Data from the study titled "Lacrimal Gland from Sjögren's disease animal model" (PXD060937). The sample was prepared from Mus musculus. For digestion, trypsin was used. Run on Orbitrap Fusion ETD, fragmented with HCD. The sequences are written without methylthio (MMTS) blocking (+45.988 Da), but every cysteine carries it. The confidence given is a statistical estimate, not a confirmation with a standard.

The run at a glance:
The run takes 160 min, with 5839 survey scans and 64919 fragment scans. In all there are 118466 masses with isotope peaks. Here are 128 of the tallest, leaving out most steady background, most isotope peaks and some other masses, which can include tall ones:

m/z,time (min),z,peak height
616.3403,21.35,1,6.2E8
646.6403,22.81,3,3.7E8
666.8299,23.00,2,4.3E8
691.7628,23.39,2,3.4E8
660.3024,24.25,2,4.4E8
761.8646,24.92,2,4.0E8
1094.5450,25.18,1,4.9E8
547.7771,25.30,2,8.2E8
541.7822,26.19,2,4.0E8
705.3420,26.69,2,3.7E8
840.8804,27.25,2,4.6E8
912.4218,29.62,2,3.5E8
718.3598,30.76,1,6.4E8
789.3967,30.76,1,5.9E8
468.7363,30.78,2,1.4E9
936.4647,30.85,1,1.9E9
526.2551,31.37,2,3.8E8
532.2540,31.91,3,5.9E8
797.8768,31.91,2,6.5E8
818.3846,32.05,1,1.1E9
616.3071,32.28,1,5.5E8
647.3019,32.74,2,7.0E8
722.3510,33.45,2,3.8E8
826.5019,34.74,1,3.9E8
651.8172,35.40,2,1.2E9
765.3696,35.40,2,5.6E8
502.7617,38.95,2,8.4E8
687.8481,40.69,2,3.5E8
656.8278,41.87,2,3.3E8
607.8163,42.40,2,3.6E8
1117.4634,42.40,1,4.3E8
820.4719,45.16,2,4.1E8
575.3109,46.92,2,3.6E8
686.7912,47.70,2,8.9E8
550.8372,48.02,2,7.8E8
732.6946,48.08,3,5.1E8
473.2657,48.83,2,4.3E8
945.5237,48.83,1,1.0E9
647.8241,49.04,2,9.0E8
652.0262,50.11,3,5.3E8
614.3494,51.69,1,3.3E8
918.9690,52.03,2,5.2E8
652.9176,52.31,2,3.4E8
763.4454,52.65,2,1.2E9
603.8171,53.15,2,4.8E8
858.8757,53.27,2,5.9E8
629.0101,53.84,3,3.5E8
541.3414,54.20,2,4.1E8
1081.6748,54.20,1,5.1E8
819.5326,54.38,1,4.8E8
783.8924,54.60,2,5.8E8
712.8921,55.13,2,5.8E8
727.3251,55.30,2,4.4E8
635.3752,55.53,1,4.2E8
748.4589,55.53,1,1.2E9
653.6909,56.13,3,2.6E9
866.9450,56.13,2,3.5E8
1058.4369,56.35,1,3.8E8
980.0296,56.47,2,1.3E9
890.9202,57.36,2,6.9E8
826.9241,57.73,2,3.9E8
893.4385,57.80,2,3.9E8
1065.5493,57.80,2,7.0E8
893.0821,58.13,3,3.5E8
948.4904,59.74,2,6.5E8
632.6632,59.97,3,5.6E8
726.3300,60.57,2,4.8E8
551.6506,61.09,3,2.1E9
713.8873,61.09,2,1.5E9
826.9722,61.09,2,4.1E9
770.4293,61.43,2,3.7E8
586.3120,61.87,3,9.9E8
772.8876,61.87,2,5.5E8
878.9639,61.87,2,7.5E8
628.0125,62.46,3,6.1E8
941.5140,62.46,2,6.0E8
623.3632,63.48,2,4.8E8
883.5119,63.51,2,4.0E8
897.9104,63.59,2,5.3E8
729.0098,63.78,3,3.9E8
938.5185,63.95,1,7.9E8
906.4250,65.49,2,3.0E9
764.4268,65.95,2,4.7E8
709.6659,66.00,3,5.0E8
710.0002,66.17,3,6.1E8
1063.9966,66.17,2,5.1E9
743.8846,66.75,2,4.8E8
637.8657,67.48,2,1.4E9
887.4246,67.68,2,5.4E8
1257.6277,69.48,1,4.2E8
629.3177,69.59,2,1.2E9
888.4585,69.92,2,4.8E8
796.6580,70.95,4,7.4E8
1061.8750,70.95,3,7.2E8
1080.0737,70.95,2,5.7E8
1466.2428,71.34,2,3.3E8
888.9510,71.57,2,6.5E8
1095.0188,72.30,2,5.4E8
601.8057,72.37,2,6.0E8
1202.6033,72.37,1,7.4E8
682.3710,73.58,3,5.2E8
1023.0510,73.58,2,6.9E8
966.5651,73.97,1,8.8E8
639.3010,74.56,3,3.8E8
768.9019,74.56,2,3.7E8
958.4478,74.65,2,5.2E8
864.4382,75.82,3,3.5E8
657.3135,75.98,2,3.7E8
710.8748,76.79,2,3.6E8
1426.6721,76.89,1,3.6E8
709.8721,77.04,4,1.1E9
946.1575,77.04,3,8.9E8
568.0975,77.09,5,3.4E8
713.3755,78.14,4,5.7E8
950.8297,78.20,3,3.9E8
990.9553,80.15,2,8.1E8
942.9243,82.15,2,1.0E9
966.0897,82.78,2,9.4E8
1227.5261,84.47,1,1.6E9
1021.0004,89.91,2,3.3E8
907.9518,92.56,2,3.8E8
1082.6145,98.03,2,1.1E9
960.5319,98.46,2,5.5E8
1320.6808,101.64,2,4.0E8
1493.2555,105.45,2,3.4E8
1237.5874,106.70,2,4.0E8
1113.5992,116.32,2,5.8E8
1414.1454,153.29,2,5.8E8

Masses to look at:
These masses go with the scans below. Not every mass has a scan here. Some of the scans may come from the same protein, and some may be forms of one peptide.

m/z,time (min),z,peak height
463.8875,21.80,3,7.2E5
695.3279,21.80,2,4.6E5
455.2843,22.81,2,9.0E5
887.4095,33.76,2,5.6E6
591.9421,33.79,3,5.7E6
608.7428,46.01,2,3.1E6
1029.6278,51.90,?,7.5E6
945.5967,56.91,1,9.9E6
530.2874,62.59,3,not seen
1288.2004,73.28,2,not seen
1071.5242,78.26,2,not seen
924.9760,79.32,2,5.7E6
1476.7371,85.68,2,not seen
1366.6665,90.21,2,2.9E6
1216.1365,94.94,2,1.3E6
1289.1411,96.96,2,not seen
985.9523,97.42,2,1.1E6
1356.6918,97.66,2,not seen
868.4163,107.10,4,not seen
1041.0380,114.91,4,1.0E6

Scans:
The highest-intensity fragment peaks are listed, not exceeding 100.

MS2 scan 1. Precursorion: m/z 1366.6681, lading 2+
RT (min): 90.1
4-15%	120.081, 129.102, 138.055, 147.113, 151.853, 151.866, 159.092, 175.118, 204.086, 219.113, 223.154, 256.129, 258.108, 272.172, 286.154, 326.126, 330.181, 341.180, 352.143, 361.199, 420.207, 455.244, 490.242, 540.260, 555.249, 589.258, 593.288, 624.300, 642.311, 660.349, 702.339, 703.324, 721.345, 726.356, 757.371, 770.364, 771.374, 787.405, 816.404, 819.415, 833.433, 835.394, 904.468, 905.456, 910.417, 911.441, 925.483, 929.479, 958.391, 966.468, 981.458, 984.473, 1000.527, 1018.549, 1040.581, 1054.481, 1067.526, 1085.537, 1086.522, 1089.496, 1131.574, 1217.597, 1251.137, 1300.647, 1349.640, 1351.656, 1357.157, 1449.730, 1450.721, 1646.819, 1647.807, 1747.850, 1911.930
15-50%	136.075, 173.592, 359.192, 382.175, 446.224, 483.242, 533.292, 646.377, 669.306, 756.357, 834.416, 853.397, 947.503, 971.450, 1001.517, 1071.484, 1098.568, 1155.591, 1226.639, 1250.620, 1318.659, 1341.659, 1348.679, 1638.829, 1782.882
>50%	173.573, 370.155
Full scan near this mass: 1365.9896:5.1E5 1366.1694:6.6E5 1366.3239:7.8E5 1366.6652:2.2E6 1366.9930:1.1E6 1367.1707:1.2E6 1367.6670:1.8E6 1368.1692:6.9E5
Peptide: FAYAPSALEGSPSLDAGPPPFGLEWR
Estimated confidence: near certain
Explained peaks: 120.081 imm(F), 136.075 imm(Y), 159.092 imm(W), 175.118 y1, 219.113 b2, 256.129 internal APS, 361.199 y2, 382.175 b3, 490.242 y3, 660.349 y5, 904.468 y7, 1001.517 y8, 1098.568 y9, 1131.574 y22-H2O²⁺, 1155.591 y10, 1226.639 y11, 1341.659 y12, 1638.829 y15, 1782.882 y17, 1911.930 y18
Likely also present: MTHIGETTLTGSALTFVSQYFSPDK (2+), giving 147.113 y1, 359.192 y3, 370.155 b3, 446.224 y4, 483.242 b4, 540.260 b5, 669.306 b6, 756.357 y6, 971.450 y8, 1085.537 b10, 1747.850 y16

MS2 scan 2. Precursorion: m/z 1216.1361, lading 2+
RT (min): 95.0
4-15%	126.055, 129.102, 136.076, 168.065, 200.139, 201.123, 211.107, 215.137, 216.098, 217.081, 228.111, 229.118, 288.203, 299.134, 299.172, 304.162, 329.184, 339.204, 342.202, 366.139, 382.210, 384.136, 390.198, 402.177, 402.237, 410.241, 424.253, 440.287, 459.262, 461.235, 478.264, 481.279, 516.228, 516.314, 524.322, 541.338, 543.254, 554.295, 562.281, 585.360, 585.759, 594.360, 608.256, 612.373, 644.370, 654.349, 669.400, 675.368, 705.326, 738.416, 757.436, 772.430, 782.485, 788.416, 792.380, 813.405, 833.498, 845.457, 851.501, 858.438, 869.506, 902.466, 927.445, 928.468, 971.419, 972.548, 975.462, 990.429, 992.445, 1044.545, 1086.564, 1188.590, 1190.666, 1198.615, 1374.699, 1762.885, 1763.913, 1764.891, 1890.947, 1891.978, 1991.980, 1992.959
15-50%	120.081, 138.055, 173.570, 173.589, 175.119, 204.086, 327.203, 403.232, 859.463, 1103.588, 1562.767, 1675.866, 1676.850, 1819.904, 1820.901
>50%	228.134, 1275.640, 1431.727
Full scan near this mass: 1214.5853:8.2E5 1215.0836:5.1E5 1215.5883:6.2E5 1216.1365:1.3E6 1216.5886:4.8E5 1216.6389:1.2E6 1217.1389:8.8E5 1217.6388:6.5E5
Peptide: VQVLTAGSLMGVGDMISQQLVER
Estimated confidence: near certain
Explained peaks: 175.119 y1, 200.139 a2, 201.123 internal SL, 211.107 b2-NH3, 215.137 internal LT, 216.098 internal SQ, 228.134 b2, 229.118 internal VE, 304.162 y2, 327.203 b3, 329.184 internal ISQ, 342.202 internal LVE, 403.232 y3, 440.287 b4, 516.314 y4, 541.338 b5, 594.360 b6-H2O, 612.373 b6, 644.370 y5, 669.400 b7, 738.416 b8-H2O, 772.430 y6, 851.501 b9-H2O, 859.463 y7, 869.506 b9, 972.548 y8, 1086.564 y9-NH3, 1103.588 y9, 1275.640 y11, 1374.699 y12, 1431.727 y13, 1562.767 y14, 1675.866 y15, 1762.885 y16, 1819.904 y17, 1820.901 y17 isotope, 1890.947 y18, 1991.980 y19

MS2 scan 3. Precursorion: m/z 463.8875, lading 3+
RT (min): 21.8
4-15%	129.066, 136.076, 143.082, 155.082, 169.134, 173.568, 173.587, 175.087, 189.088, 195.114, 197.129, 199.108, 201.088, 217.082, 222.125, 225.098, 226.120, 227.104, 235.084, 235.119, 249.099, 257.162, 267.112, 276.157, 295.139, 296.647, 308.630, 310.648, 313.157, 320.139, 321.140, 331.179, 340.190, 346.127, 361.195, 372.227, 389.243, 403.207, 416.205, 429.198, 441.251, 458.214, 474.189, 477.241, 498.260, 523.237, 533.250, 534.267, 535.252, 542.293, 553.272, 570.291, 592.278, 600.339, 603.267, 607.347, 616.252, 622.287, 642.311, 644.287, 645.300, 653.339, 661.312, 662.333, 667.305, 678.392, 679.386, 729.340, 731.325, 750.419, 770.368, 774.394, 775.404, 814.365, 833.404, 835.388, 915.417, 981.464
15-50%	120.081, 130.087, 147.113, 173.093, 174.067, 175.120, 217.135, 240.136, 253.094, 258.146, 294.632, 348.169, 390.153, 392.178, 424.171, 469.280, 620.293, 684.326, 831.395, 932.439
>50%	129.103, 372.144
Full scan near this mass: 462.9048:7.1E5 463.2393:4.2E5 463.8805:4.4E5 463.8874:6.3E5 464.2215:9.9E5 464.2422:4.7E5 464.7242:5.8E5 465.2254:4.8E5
Peptide: AEEKPSQPVCQK
Estimated confidence: near certain
Explained peaks: 129.103 y1-H2O, 130.087 y1-NH3, 147.113 y1, 173.093 a2, 201.088 b2, 257.162 y2-H2O, 258.146 y2-NH3, 310.648 y5²⁺, 346.127 internal PVC, 424.171 y3, 441.251 internal KPSQ, 458.214 precursor-NH3³⁺, 474.189 internal QPVC, 523.237 y4, 603.267 y5-NH3, 620.293 y5, 622.287 b11²⁺, 642.311 b6, 731.325 y6-NH3, 770.368 b7, 835.388 y7, 915.417 y8-NH3, 932.439 y8

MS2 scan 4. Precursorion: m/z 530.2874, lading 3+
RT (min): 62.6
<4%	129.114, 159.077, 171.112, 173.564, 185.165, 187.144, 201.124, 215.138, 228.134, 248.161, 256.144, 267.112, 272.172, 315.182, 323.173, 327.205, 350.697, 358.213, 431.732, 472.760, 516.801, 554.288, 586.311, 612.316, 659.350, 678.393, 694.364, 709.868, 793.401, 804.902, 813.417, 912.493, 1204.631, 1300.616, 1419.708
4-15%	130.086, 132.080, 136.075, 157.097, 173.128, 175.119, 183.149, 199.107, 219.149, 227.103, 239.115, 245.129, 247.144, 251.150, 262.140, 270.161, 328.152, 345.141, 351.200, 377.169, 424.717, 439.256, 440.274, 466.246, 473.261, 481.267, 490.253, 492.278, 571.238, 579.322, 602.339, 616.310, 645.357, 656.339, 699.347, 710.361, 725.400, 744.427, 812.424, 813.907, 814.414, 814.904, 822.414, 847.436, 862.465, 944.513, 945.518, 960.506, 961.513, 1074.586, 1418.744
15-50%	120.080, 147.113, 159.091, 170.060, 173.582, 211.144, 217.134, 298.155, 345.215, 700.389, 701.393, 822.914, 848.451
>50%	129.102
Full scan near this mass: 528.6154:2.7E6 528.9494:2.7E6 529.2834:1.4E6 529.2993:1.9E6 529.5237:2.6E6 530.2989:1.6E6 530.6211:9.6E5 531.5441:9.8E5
Peptide: none found

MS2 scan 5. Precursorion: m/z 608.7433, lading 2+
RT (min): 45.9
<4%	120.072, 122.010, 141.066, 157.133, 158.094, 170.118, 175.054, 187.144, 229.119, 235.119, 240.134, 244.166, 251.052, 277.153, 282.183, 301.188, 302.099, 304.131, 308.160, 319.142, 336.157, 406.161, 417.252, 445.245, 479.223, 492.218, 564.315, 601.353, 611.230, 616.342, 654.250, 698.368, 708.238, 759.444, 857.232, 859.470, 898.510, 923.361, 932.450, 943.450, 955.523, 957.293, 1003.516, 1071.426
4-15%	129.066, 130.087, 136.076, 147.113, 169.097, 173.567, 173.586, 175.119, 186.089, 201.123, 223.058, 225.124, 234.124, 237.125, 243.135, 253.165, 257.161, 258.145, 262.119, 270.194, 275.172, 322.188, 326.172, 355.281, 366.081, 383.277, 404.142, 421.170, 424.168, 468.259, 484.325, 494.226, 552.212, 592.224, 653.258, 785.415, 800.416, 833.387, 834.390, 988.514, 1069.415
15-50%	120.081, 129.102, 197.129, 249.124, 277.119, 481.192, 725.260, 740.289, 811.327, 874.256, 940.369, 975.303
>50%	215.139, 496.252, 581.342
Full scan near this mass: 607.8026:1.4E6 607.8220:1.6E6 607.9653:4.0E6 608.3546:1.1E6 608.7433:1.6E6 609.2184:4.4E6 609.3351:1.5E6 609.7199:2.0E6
Peptide: FEEASTMPCR
Estimated confidence: near certain
Explained peaks: 120.081 imm(F), 158.094 y1-NH3, 175.119 y1, 249.124 a2, 277.119 b2, 404.142 y3-NH3, 406.161 b3, 421.170 y3, 552.212 y4, 653.258 y5, 740.289 y6, 811.327 y7, 940.369 y8, 1069.415 y9
Likely also present: EITCDEGCQK (2+), giving 147.113 y1, 243.135 b2, 275.172 y2, 424.168 y3, 481.192 y4, 725.260 y6, 874.256 y7, 975.303 y8

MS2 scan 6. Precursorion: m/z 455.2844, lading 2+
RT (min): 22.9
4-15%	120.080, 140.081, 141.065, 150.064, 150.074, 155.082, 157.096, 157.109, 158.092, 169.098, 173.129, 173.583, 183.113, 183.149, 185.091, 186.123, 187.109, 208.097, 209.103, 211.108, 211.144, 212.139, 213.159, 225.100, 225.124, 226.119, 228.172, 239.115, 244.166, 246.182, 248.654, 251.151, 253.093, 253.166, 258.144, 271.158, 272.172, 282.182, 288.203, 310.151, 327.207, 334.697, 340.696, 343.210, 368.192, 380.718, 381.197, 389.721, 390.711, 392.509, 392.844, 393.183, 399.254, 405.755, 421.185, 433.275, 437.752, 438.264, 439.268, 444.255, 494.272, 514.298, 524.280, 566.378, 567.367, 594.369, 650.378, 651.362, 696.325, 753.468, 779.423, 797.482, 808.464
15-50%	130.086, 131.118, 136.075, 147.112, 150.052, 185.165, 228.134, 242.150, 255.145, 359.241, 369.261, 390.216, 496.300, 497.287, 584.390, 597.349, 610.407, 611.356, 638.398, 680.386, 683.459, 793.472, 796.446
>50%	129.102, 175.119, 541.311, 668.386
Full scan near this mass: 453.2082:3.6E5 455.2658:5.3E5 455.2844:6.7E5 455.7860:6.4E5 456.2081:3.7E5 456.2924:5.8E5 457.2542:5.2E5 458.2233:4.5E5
Peptide: VLRPTAPR
Estimated confidence: near certain
Explained peaks: 157.109 y1-H2O, 158.092 y1-NH3, 175.119 y1, 185.165 a2, 213.159 b2, 255.145 y2-NH3, 271.158 y5²⁺, 272.172 y2, 340.696 y6-NH3²⁺, 343.210 y3, 369.261 b3, 405.755 y7²⁺, 444.255 y4, 524.280 y5-NH3, 541.311 y5, 567.367 b5, 610.407 a6, 638.398 b6, 680.386 y6-NH3, 793.472 y7-NH3

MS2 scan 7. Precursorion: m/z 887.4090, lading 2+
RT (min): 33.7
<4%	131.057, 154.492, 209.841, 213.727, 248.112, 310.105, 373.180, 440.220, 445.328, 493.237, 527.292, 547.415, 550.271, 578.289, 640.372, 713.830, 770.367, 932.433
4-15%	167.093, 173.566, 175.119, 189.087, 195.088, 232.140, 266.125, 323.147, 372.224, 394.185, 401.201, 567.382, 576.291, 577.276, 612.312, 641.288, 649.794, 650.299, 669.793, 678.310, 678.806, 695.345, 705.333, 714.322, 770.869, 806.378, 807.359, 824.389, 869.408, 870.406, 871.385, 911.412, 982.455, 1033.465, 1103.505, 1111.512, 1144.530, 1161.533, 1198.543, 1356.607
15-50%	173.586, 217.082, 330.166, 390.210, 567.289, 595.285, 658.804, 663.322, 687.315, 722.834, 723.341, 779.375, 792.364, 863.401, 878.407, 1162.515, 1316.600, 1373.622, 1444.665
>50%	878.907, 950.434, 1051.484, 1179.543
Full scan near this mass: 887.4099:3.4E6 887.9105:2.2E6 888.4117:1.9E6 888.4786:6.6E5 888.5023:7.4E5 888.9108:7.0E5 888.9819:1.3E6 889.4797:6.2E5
Peptide: SELAGHQTSAESWGTGR
Estimated confidence: near certain
Explained peaks: 167.093 internal GH-CO, 175.119 y1, 189.087 a2, 195.088 internal GH, 217.082 b2, 232.140 y2, 266.125 internal HQ, 323.147 internal GHQ, 330.166 b3, 373.180 y4-NH3, 390.210 y4, 394.185 internal AGHQ, 401.201 b4, 440.220 b5-H2O, 567.289 a6, 576.291 y5, 577.276 b6-H2O, 595.285 b6, 649.794 y12-H2O²⁺, 650.299 y12-H2O²⁺ isotope, 658.804 y12²⁺, 663.322 y6, 678.310 y13-H2O²⁺, 678.806 y13-NH3²⁺, 687.315 y13²⁺, 695.345 a7, 705.333 b7-H2O, 713.830 y14-H2O²⁺, 714.322 y14-NH3²⁺, 722.834 y14²⁺, 723.341 b7, 770.367 y15-H2O²⁺, 770.869 y15-NH3²⁺, 779.375 y15²⁺, 792.364 y7, 806.378 b8-H2O, 807.359 b8-NH3, 824.389 b8, 863.401 y8, 878.407 precursor-H2O²⁺, 878.907 precursor-NH3²⁺, 932.433 y9-H2O, 950.434 y9, 982.455 b10, 1033.465 y10-H2O, 1051.484 y10, 1111.512 b11, 1161.533 y11-H2O, 1162.515 y11-NH3, 1179.543 y11, 1198.543 b12, 1316.600 y12, 1356.607 y13-NH3, 1373.622 y13, 1444.665 y14

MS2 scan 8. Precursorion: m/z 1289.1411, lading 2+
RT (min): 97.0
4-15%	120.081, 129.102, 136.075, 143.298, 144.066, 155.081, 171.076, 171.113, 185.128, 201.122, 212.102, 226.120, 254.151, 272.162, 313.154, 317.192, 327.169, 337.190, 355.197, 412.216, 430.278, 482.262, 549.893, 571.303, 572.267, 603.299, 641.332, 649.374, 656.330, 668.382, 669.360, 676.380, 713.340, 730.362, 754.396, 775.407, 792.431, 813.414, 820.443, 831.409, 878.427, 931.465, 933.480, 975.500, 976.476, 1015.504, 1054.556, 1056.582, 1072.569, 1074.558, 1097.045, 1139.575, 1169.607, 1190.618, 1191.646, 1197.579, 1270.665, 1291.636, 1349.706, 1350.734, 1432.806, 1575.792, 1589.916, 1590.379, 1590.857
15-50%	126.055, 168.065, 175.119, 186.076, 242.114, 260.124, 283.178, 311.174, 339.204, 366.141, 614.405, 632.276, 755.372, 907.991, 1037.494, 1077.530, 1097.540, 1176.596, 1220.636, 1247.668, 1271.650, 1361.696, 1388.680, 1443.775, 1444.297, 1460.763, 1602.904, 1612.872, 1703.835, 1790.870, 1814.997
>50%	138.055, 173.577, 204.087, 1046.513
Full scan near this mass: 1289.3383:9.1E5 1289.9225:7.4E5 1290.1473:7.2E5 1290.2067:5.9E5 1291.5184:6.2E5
Peptide: LASLTPGFSGADVANVCNEAALIAAR
Estimated confidence: near certain
Explained peaks: 120.081 imm(F), 175.119 y1, 185.128 b2, 254.151 b3-H2O, 272.162 b3, 317.192 y3, 430.278 y4, 614.405 y6, 1037.494 y21-H2O²⁺, 1046.513 y21²⁺, 1077.530 y10, 1097.045 y22²⁺, 1097.540 y22²⁺ isotope, 1176.596 y11, 1361.696 y13, 1460.763 y14, 1575.792 y15, 1703.835 y17, 1790.870 y18

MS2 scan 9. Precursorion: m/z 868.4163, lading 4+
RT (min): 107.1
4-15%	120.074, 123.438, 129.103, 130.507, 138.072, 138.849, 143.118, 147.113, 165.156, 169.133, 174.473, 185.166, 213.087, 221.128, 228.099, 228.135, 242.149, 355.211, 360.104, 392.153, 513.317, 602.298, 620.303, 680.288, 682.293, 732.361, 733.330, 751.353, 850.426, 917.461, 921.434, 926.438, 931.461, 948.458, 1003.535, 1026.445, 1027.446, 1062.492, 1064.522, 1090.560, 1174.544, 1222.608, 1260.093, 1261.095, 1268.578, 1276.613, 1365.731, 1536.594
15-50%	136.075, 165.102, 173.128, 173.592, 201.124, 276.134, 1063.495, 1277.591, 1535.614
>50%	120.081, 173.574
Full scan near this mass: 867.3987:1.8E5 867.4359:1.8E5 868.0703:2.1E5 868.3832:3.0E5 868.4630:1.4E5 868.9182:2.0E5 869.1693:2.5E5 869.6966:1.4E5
Peptide: not identified

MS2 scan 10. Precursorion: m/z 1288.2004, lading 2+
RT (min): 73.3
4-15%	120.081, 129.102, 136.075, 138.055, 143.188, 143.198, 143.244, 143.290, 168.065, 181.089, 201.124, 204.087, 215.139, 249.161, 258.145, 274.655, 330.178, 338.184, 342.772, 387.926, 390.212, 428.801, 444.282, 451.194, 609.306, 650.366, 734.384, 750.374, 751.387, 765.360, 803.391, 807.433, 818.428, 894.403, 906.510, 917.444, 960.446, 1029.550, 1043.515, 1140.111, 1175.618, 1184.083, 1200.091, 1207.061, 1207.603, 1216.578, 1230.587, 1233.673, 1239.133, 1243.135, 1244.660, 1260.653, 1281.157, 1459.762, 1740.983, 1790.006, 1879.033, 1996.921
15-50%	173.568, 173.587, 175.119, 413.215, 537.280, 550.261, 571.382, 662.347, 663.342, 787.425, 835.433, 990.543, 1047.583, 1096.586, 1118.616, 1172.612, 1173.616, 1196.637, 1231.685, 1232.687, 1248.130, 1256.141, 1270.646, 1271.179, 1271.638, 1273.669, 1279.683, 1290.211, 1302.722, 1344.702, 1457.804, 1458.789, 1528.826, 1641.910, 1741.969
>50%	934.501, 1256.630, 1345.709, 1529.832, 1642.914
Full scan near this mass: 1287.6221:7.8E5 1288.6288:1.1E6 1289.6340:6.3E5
Peptide: LALSPDTHVLALATGTNIHLFNTR
Estimated confidence: near certain
Explained peaks: 120.081 imm(F), 175.119 y1, 338.184 internal THV, 390.212 y3, 451.194 internal PDTH, 537.280 y4, 550.261 internal PDTHV, 650.366 y5, 787.425 y6, 807.433 a8, 835.433 b8, 906.510 a9, 934.501 b9, 1047.583 b10, 1118.616 b11, 1172.612 y10, 1173.616 y10 isotope, 1256.630 y11-NH3, 1273.669 y11, 1279.683 precursor-NH3²⁺, 1344.702 y12, 1345.709 y12 isotope, 1457.804 y13, 1528.826 y14, 1529.832 y14 isotope, 1641.910 y15, 1740.983 y16

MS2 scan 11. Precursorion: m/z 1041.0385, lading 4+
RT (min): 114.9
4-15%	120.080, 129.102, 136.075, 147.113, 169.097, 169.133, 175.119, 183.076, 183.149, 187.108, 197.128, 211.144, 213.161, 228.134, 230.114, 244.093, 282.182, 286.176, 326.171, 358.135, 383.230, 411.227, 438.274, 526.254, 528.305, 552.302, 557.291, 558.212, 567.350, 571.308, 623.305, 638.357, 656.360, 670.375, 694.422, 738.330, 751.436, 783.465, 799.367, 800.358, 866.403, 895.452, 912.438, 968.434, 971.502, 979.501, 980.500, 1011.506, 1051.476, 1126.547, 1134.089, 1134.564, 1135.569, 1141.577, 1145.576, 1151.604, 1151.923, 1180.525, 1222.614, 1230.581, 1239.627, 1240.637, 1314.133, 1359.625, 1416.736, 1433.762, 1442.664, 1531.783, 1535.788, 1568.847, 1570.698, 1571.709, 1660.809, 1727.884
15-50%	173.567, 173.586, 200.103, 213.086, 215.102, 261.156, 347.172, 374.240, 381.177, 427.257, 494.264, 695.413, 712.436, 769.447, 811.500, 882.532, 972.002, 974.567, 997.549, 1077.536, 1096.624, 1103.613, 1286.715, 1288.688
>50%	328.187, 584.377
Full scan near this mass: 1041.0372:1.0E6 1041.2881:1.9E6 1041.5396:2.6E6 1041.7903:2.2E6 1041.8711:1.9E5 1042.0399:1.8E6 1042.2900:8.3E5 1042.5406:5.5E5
Peptide: DVLVTQLLDVLNNEEAQLPDPAIEDQGQEYVQPILNK
Estimated confidence: near certain
Explained peaks: 129.102 y1-H2O, 136.075 imm(Y), 147.113 y1, 169.097 internal PA, 183.149 internal LP-CO, 187.108 a2, 200.103 internal AQ, 211.144 internal LP, 213.086 internal PD, 213.161 internal VL, 215.102 b2, 228.134 internal LN, 230.114 internal TQ, 244.093 internal NE, 261.156 y2, 282.182 internal PAI, 326.171 internal LPD, 328.187 b3, 358.135 internal NNE, 374.240 y3, 381.177 internal PDPA, 411.227 internal PAIE, 427.257 b4, 438.274 internal VQPI, 494.264 internal PDPAI, 526.254 internal PAIED, 528.305 b5, 552.302 y9²⁺, 567.350 y5-NH3, 584.377 y5, 623.305 internal PDPAIE, 638.357 b6-H2O, 656.360 b6, 695.413 y6-NH3, 712.436 y6, 751.436 b7-H2O, 769.447 b7, 811.500 y7, 882.532 b8, 971.502 y17²⁺, 972.002 y17²⁺ isotope, 974.567 y8, 997.549 b9, 1077.536 y19²⁺, 1096.624 b10, 1103.613 y9, 1134.089 y20²⁺, 1288.688 y11, 1416.736 y12, 1531.783 y13, 1660.809 y14

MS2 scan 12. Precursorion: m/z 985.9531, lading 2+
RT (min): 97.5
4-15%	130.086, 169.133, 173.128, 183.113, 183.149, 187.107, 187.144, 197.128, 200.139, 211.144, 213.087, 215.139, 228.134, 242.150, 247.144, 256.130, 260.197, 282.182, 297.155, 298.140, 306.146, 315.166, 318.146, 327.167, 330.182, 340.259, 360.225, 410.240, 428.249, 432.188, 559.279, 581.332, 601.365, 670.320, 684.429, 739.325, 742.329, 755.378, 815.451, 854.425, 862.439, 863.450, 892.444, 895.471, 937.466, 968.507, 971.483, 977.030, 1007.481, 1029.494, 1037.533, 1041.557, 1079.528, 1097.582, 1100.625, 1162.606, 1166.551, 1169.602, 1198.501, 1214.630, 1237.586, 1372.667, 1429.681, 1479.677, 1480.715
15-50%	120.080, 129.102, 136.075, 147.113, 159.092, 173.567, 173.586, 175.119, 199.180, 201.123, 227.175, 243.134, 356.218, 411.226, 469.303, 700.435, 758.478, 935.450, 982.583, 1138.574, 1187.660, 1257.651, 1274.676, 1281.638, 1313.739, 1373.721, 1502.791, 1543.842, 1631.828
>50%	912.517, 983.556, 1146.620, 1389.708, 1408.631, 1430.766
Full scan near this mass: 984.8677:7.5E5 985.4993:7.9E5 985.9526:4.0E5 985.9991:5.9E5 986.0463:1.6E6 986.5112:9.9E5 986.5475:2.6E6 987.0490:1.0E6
Peptide: SVSAFAPICNPVLCSWGK
Estimated confidence: very likely
Explained peaks: 120.080 imm(F), 129.102 y1-H2O, 130.086 y1-NH3, 147.113 y1, 159.092 imm(W), 187.107 b2, 256.130 b3-H2O, 327.167 b4-H2O, 739.325 y6, 935.450 y8, 1198.501 y10, 1408.631 y12, 1479.677 y13
Likely also present: LLLELDQYAPDVAELIR (2+), giving 175.119 y1, 227.175 b2, 340.259 b3, 469.303 b4, 601.365 y5, 700.435 y6, 912.517 y8, 983.556 y9, 1146.620 y10, 1274.676 y11, 1389.708 y12, 1502.791 y13, 1631.828 y14

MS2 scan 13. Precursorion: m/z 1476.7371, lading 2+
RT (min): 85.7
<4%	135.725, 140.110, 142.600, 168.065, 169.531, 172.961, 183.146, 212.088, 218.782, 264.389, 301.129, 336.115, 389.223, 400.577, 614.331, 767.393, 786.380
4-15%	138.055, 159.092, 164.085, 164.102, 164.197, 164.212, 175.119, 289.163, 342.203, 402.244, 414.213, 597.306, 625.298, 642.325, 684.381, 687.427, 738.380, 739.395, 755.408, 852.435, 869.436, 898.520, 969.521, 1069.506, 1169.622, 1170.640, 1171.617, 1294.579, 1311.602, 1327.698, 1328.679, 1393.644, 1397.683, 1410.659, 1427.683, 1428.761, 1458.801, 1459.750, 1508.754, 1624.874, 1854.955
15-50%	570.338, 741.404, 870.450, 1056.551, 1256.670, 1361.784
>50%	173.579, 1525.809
Peptide: LDLWNLNNDTEVPTASISVEGNPALNR
Estimated confidence: near certain
Explained peaks: 159.092 imm(W), 175.119 y1, 289.163 y2, 301.129 internal WN, 342.203 b3, 402.244 y3, 414.213 internal LWN, 570.338 y5, 614.331 a5, 625.298 b5-NH3, 642.325 b5, 684.381 y6, 738.380 b6-NH3, 741.404 y7, 755.408 b6, 852.435 b7-NH3, 869.436 b7, 870.450 y8, 969.521 y9, 1056.551 y10, 1169.622 y11, 1256.670 y12, 1311.602 b11-NH3, 1327.698 y13, 1410.659 b12-NH3, 1427.683 b12, 1428.761 y14, 1508.754 y15-NH3, 1525.809 y15, 1624.874 y16, 1854.955 y18

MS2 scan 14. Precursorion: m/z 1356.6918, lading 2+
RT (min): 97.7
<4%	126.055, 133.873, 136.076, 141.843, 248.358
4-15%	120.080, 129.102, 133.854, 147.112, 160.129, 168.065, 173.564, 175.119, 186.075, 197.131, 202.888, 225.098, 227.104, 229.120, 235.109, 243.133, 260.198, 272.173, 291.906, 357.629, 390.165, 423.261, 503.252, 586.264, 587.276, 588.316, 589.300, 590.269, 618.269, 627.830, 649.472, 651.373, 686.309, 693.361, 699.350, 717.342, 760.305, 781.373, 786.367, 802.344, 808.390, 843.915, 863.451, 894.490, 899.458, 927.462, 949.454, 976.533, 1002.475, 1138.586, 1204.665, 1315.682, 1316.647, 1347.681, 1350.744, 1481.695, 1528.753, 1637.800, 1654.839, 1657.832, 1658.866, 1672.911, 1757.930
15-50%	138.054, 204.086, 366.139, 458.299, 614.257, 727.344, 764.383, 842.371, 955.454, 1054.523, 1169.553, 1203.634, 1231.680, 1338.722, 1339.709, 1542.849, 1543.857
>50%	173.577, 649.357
Peptide: DFVDHIDLVDPVDGVVLVDPEYLK isolated at M+1
Estimated confidence: near certain
Explained peaks: 120.080 imm(F), 129.102 y1-H2O, 136.076 imm(Y), 147.112 y1, 197.131 internal PV, 227.104 internal PE, 229.120 internal ID, 235.109 a2, 260.198 y2, 390.165 internal PEY, 423.261 y3, 503.252 internal PEYL, 586.264 a5, 614.257 b5, 649.357 y5, 699.350 a6, 727.344 b6, 764.383 y6, 842.371 b7, 863.451 y7, 927.462 a8, 955.454 b8, 976.533 y8, 1054.523 b9, 1169.553 b10, 1347.681 precursor-NH3²⁺, 1542.849 y14, 1543.857 y14 isotope

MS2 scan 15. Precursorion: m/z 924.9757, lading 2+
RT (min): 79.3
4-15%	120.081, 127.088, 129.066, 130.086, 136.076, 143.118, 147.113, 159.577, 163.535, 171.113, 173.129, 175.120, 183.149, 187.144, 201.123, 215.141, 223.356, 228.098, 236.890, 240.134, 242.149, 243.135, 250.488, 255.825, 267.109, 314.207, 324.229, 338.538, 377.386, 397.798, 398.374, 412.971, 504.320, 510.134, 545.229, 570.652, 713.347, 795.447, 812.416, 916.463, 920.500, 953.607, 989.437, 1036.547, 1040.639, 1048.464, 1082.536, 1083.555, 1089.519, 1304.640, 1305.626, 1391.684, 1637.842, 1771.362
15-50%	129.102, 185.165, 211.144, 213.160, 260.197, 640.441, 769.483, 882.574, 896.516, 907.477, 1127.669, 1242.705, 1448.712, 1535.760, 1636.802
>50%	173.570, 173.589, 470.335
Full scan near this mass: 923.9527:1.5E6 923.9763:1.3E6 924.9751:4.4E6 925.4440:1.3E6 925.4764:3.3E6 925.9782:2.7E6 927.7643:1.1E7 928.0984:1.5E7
Peptide: VLTSGCDSSALEGLPLIK
Estimated confidence: near certain
Explained peaks: 129.102 y1-H2O, 130.086 y1-NH3, 143.118 internal GL-CO, 147.113 y1, 171.113 internal GL, 183.149 internal LP-CO, 185.165 a2, 187.144 internal LT-CO, 211.144 internal LP, 213.160 b2, 215.141 internal LT, 243.135 internal LE, 260.197 y2, 314.207 b3, 324.229 internal LPL, 470.335 y4, 640.441 y6, 769.483 y7, 882.574 y8, 916.463 precursor-NH3²⁺, 953.607 y9, 1040.639 y10, 1127.669 y11, 1242.705 y12, 1391.684 y13, 1448.712 y14, 1535.760 y15, 1636.802 y16

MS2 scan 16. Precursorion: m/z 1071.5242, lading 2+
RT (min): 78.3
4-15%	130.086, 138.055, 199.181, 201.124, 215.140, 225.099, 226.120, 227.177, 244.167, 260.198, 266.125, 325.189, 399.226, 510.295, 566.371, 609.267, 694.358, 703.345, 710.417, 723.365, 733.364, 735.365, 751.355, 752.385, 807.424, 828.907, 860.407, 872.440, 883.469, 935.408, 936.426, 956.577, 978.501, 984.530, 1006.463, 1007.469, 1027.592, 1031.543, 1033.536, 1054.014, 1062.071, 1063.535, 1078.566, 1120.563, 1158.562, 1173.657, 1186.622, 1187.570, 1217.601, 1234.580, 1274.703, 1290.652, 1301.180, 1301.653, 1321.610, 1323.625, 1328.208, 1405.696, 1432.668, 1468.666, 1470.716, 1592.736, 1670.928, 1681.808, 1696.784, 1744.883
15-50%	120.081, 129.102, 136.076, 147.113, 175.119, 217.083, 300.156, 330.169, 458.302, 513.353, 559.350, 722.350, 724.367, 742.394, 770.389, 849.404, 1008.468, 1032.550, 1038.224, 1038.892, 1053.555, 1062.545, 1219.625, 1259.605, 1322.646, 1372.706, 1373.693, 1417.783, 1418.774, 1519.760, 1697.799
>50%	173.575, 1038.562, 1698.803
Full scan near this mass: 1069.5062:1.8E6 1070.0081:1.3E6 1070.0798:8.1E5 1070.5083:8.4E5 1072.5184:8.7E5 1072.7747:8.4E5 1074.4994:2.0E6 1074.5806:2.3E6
Peptide: GELVSHFLTSDMDSLSYLK
Estimated confidence: near certain
Explained peaks: 120.081 imm(F), 129.102 y1-H2O, 130.086 y1-NH3, 136.076 imm(Y), 147.113 y1, 260.198 y2, 300.156 b3, 399.226 b4, 510.295 y4, 710.417 y6, 742.394 a7, 751.355 b14-H2O²⁺, 752.385 b7-H2O, 770.389 b7, 807.424 y7-H2O, 828.907 y14²⁺, 860.407 b16²⁺, 872.440 y15²⁺, 883.469 b8, 978.501 y17²⁺, 984.530 b9, 1053.555 b10-H2O, 1062.545 precursor-H2O²⁺, 1158.562 y10, 1259.605 y11, 1432.668 b13, 1519.760 y13

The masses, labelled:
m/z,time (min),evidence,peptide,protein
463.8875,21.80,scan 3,AEEKPSQPVCQK,Tbl2
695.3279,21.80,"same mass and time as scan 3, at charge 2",AEEKPSQPVCQK,Tbl2
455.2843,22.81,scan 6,VLRPTAPR,C4b
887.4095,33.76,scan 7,SELAGHQTSAESWGTGR,Rpl4
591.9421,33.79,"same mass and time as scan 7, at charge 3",SELAGHQTSAESWGTGR,Rpl4
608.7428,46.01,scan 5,FEEASTMPCR,Tbl2
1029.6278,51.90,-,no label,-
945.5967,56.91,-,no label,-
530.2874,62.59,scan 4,no label,-
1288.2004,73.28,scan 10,LALSPDTHVLALATGTNIHLFNTR,Tbl2
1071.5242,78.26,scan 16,GELVSHFLTSDMDSLSYLK,Tango2
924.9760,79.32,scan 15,VLTSGCDSSALEGLPLIK,Cutc
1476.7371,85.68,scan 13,LDLWNLNNDTEVPTASISVEGNPALNR,Dync1i2
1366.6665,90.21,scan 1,FAYAPSALEGSPSLDAGPPPFGLEWR,Tapbp
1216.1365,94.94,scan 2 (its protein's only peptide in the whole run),VQVLTAGSLMGVGDMISQQLVER,Mpv17 (rests on one peptide)
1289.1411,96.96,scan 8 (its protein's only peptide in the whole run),LASLTPGFSGADVANVCNEAALIAAR,Afg3l2 (rests on one peptide)
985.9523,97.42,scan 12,SVSAFAPICNPVLCSWGK,Esd
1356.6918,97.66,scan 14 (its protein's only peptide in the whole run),DFVDHIDLVDPVDGVVLVDPEYLK isolated at M+1,Arrb1 (rests on one peptide)
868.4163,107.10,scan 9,no label,-
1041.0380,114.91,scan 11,DVLVTQLLDVLNNEEAQLPDPAIEDQGQEYVQPILNK,Tango2

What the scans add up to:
- Scans 3, 5 and 10: 3 peptides of Transducin beta-like protein 2 (Tbl2, Q9R099). These scans cover residues 34-45 and 322-355 of its 442 residues.
- Scans 11 and 16: 2 peptides of Transport and Golgi organization 2 homolog (Tango2, P54797). These scans cover residues 89-107 and 187-223 of its 276 residues.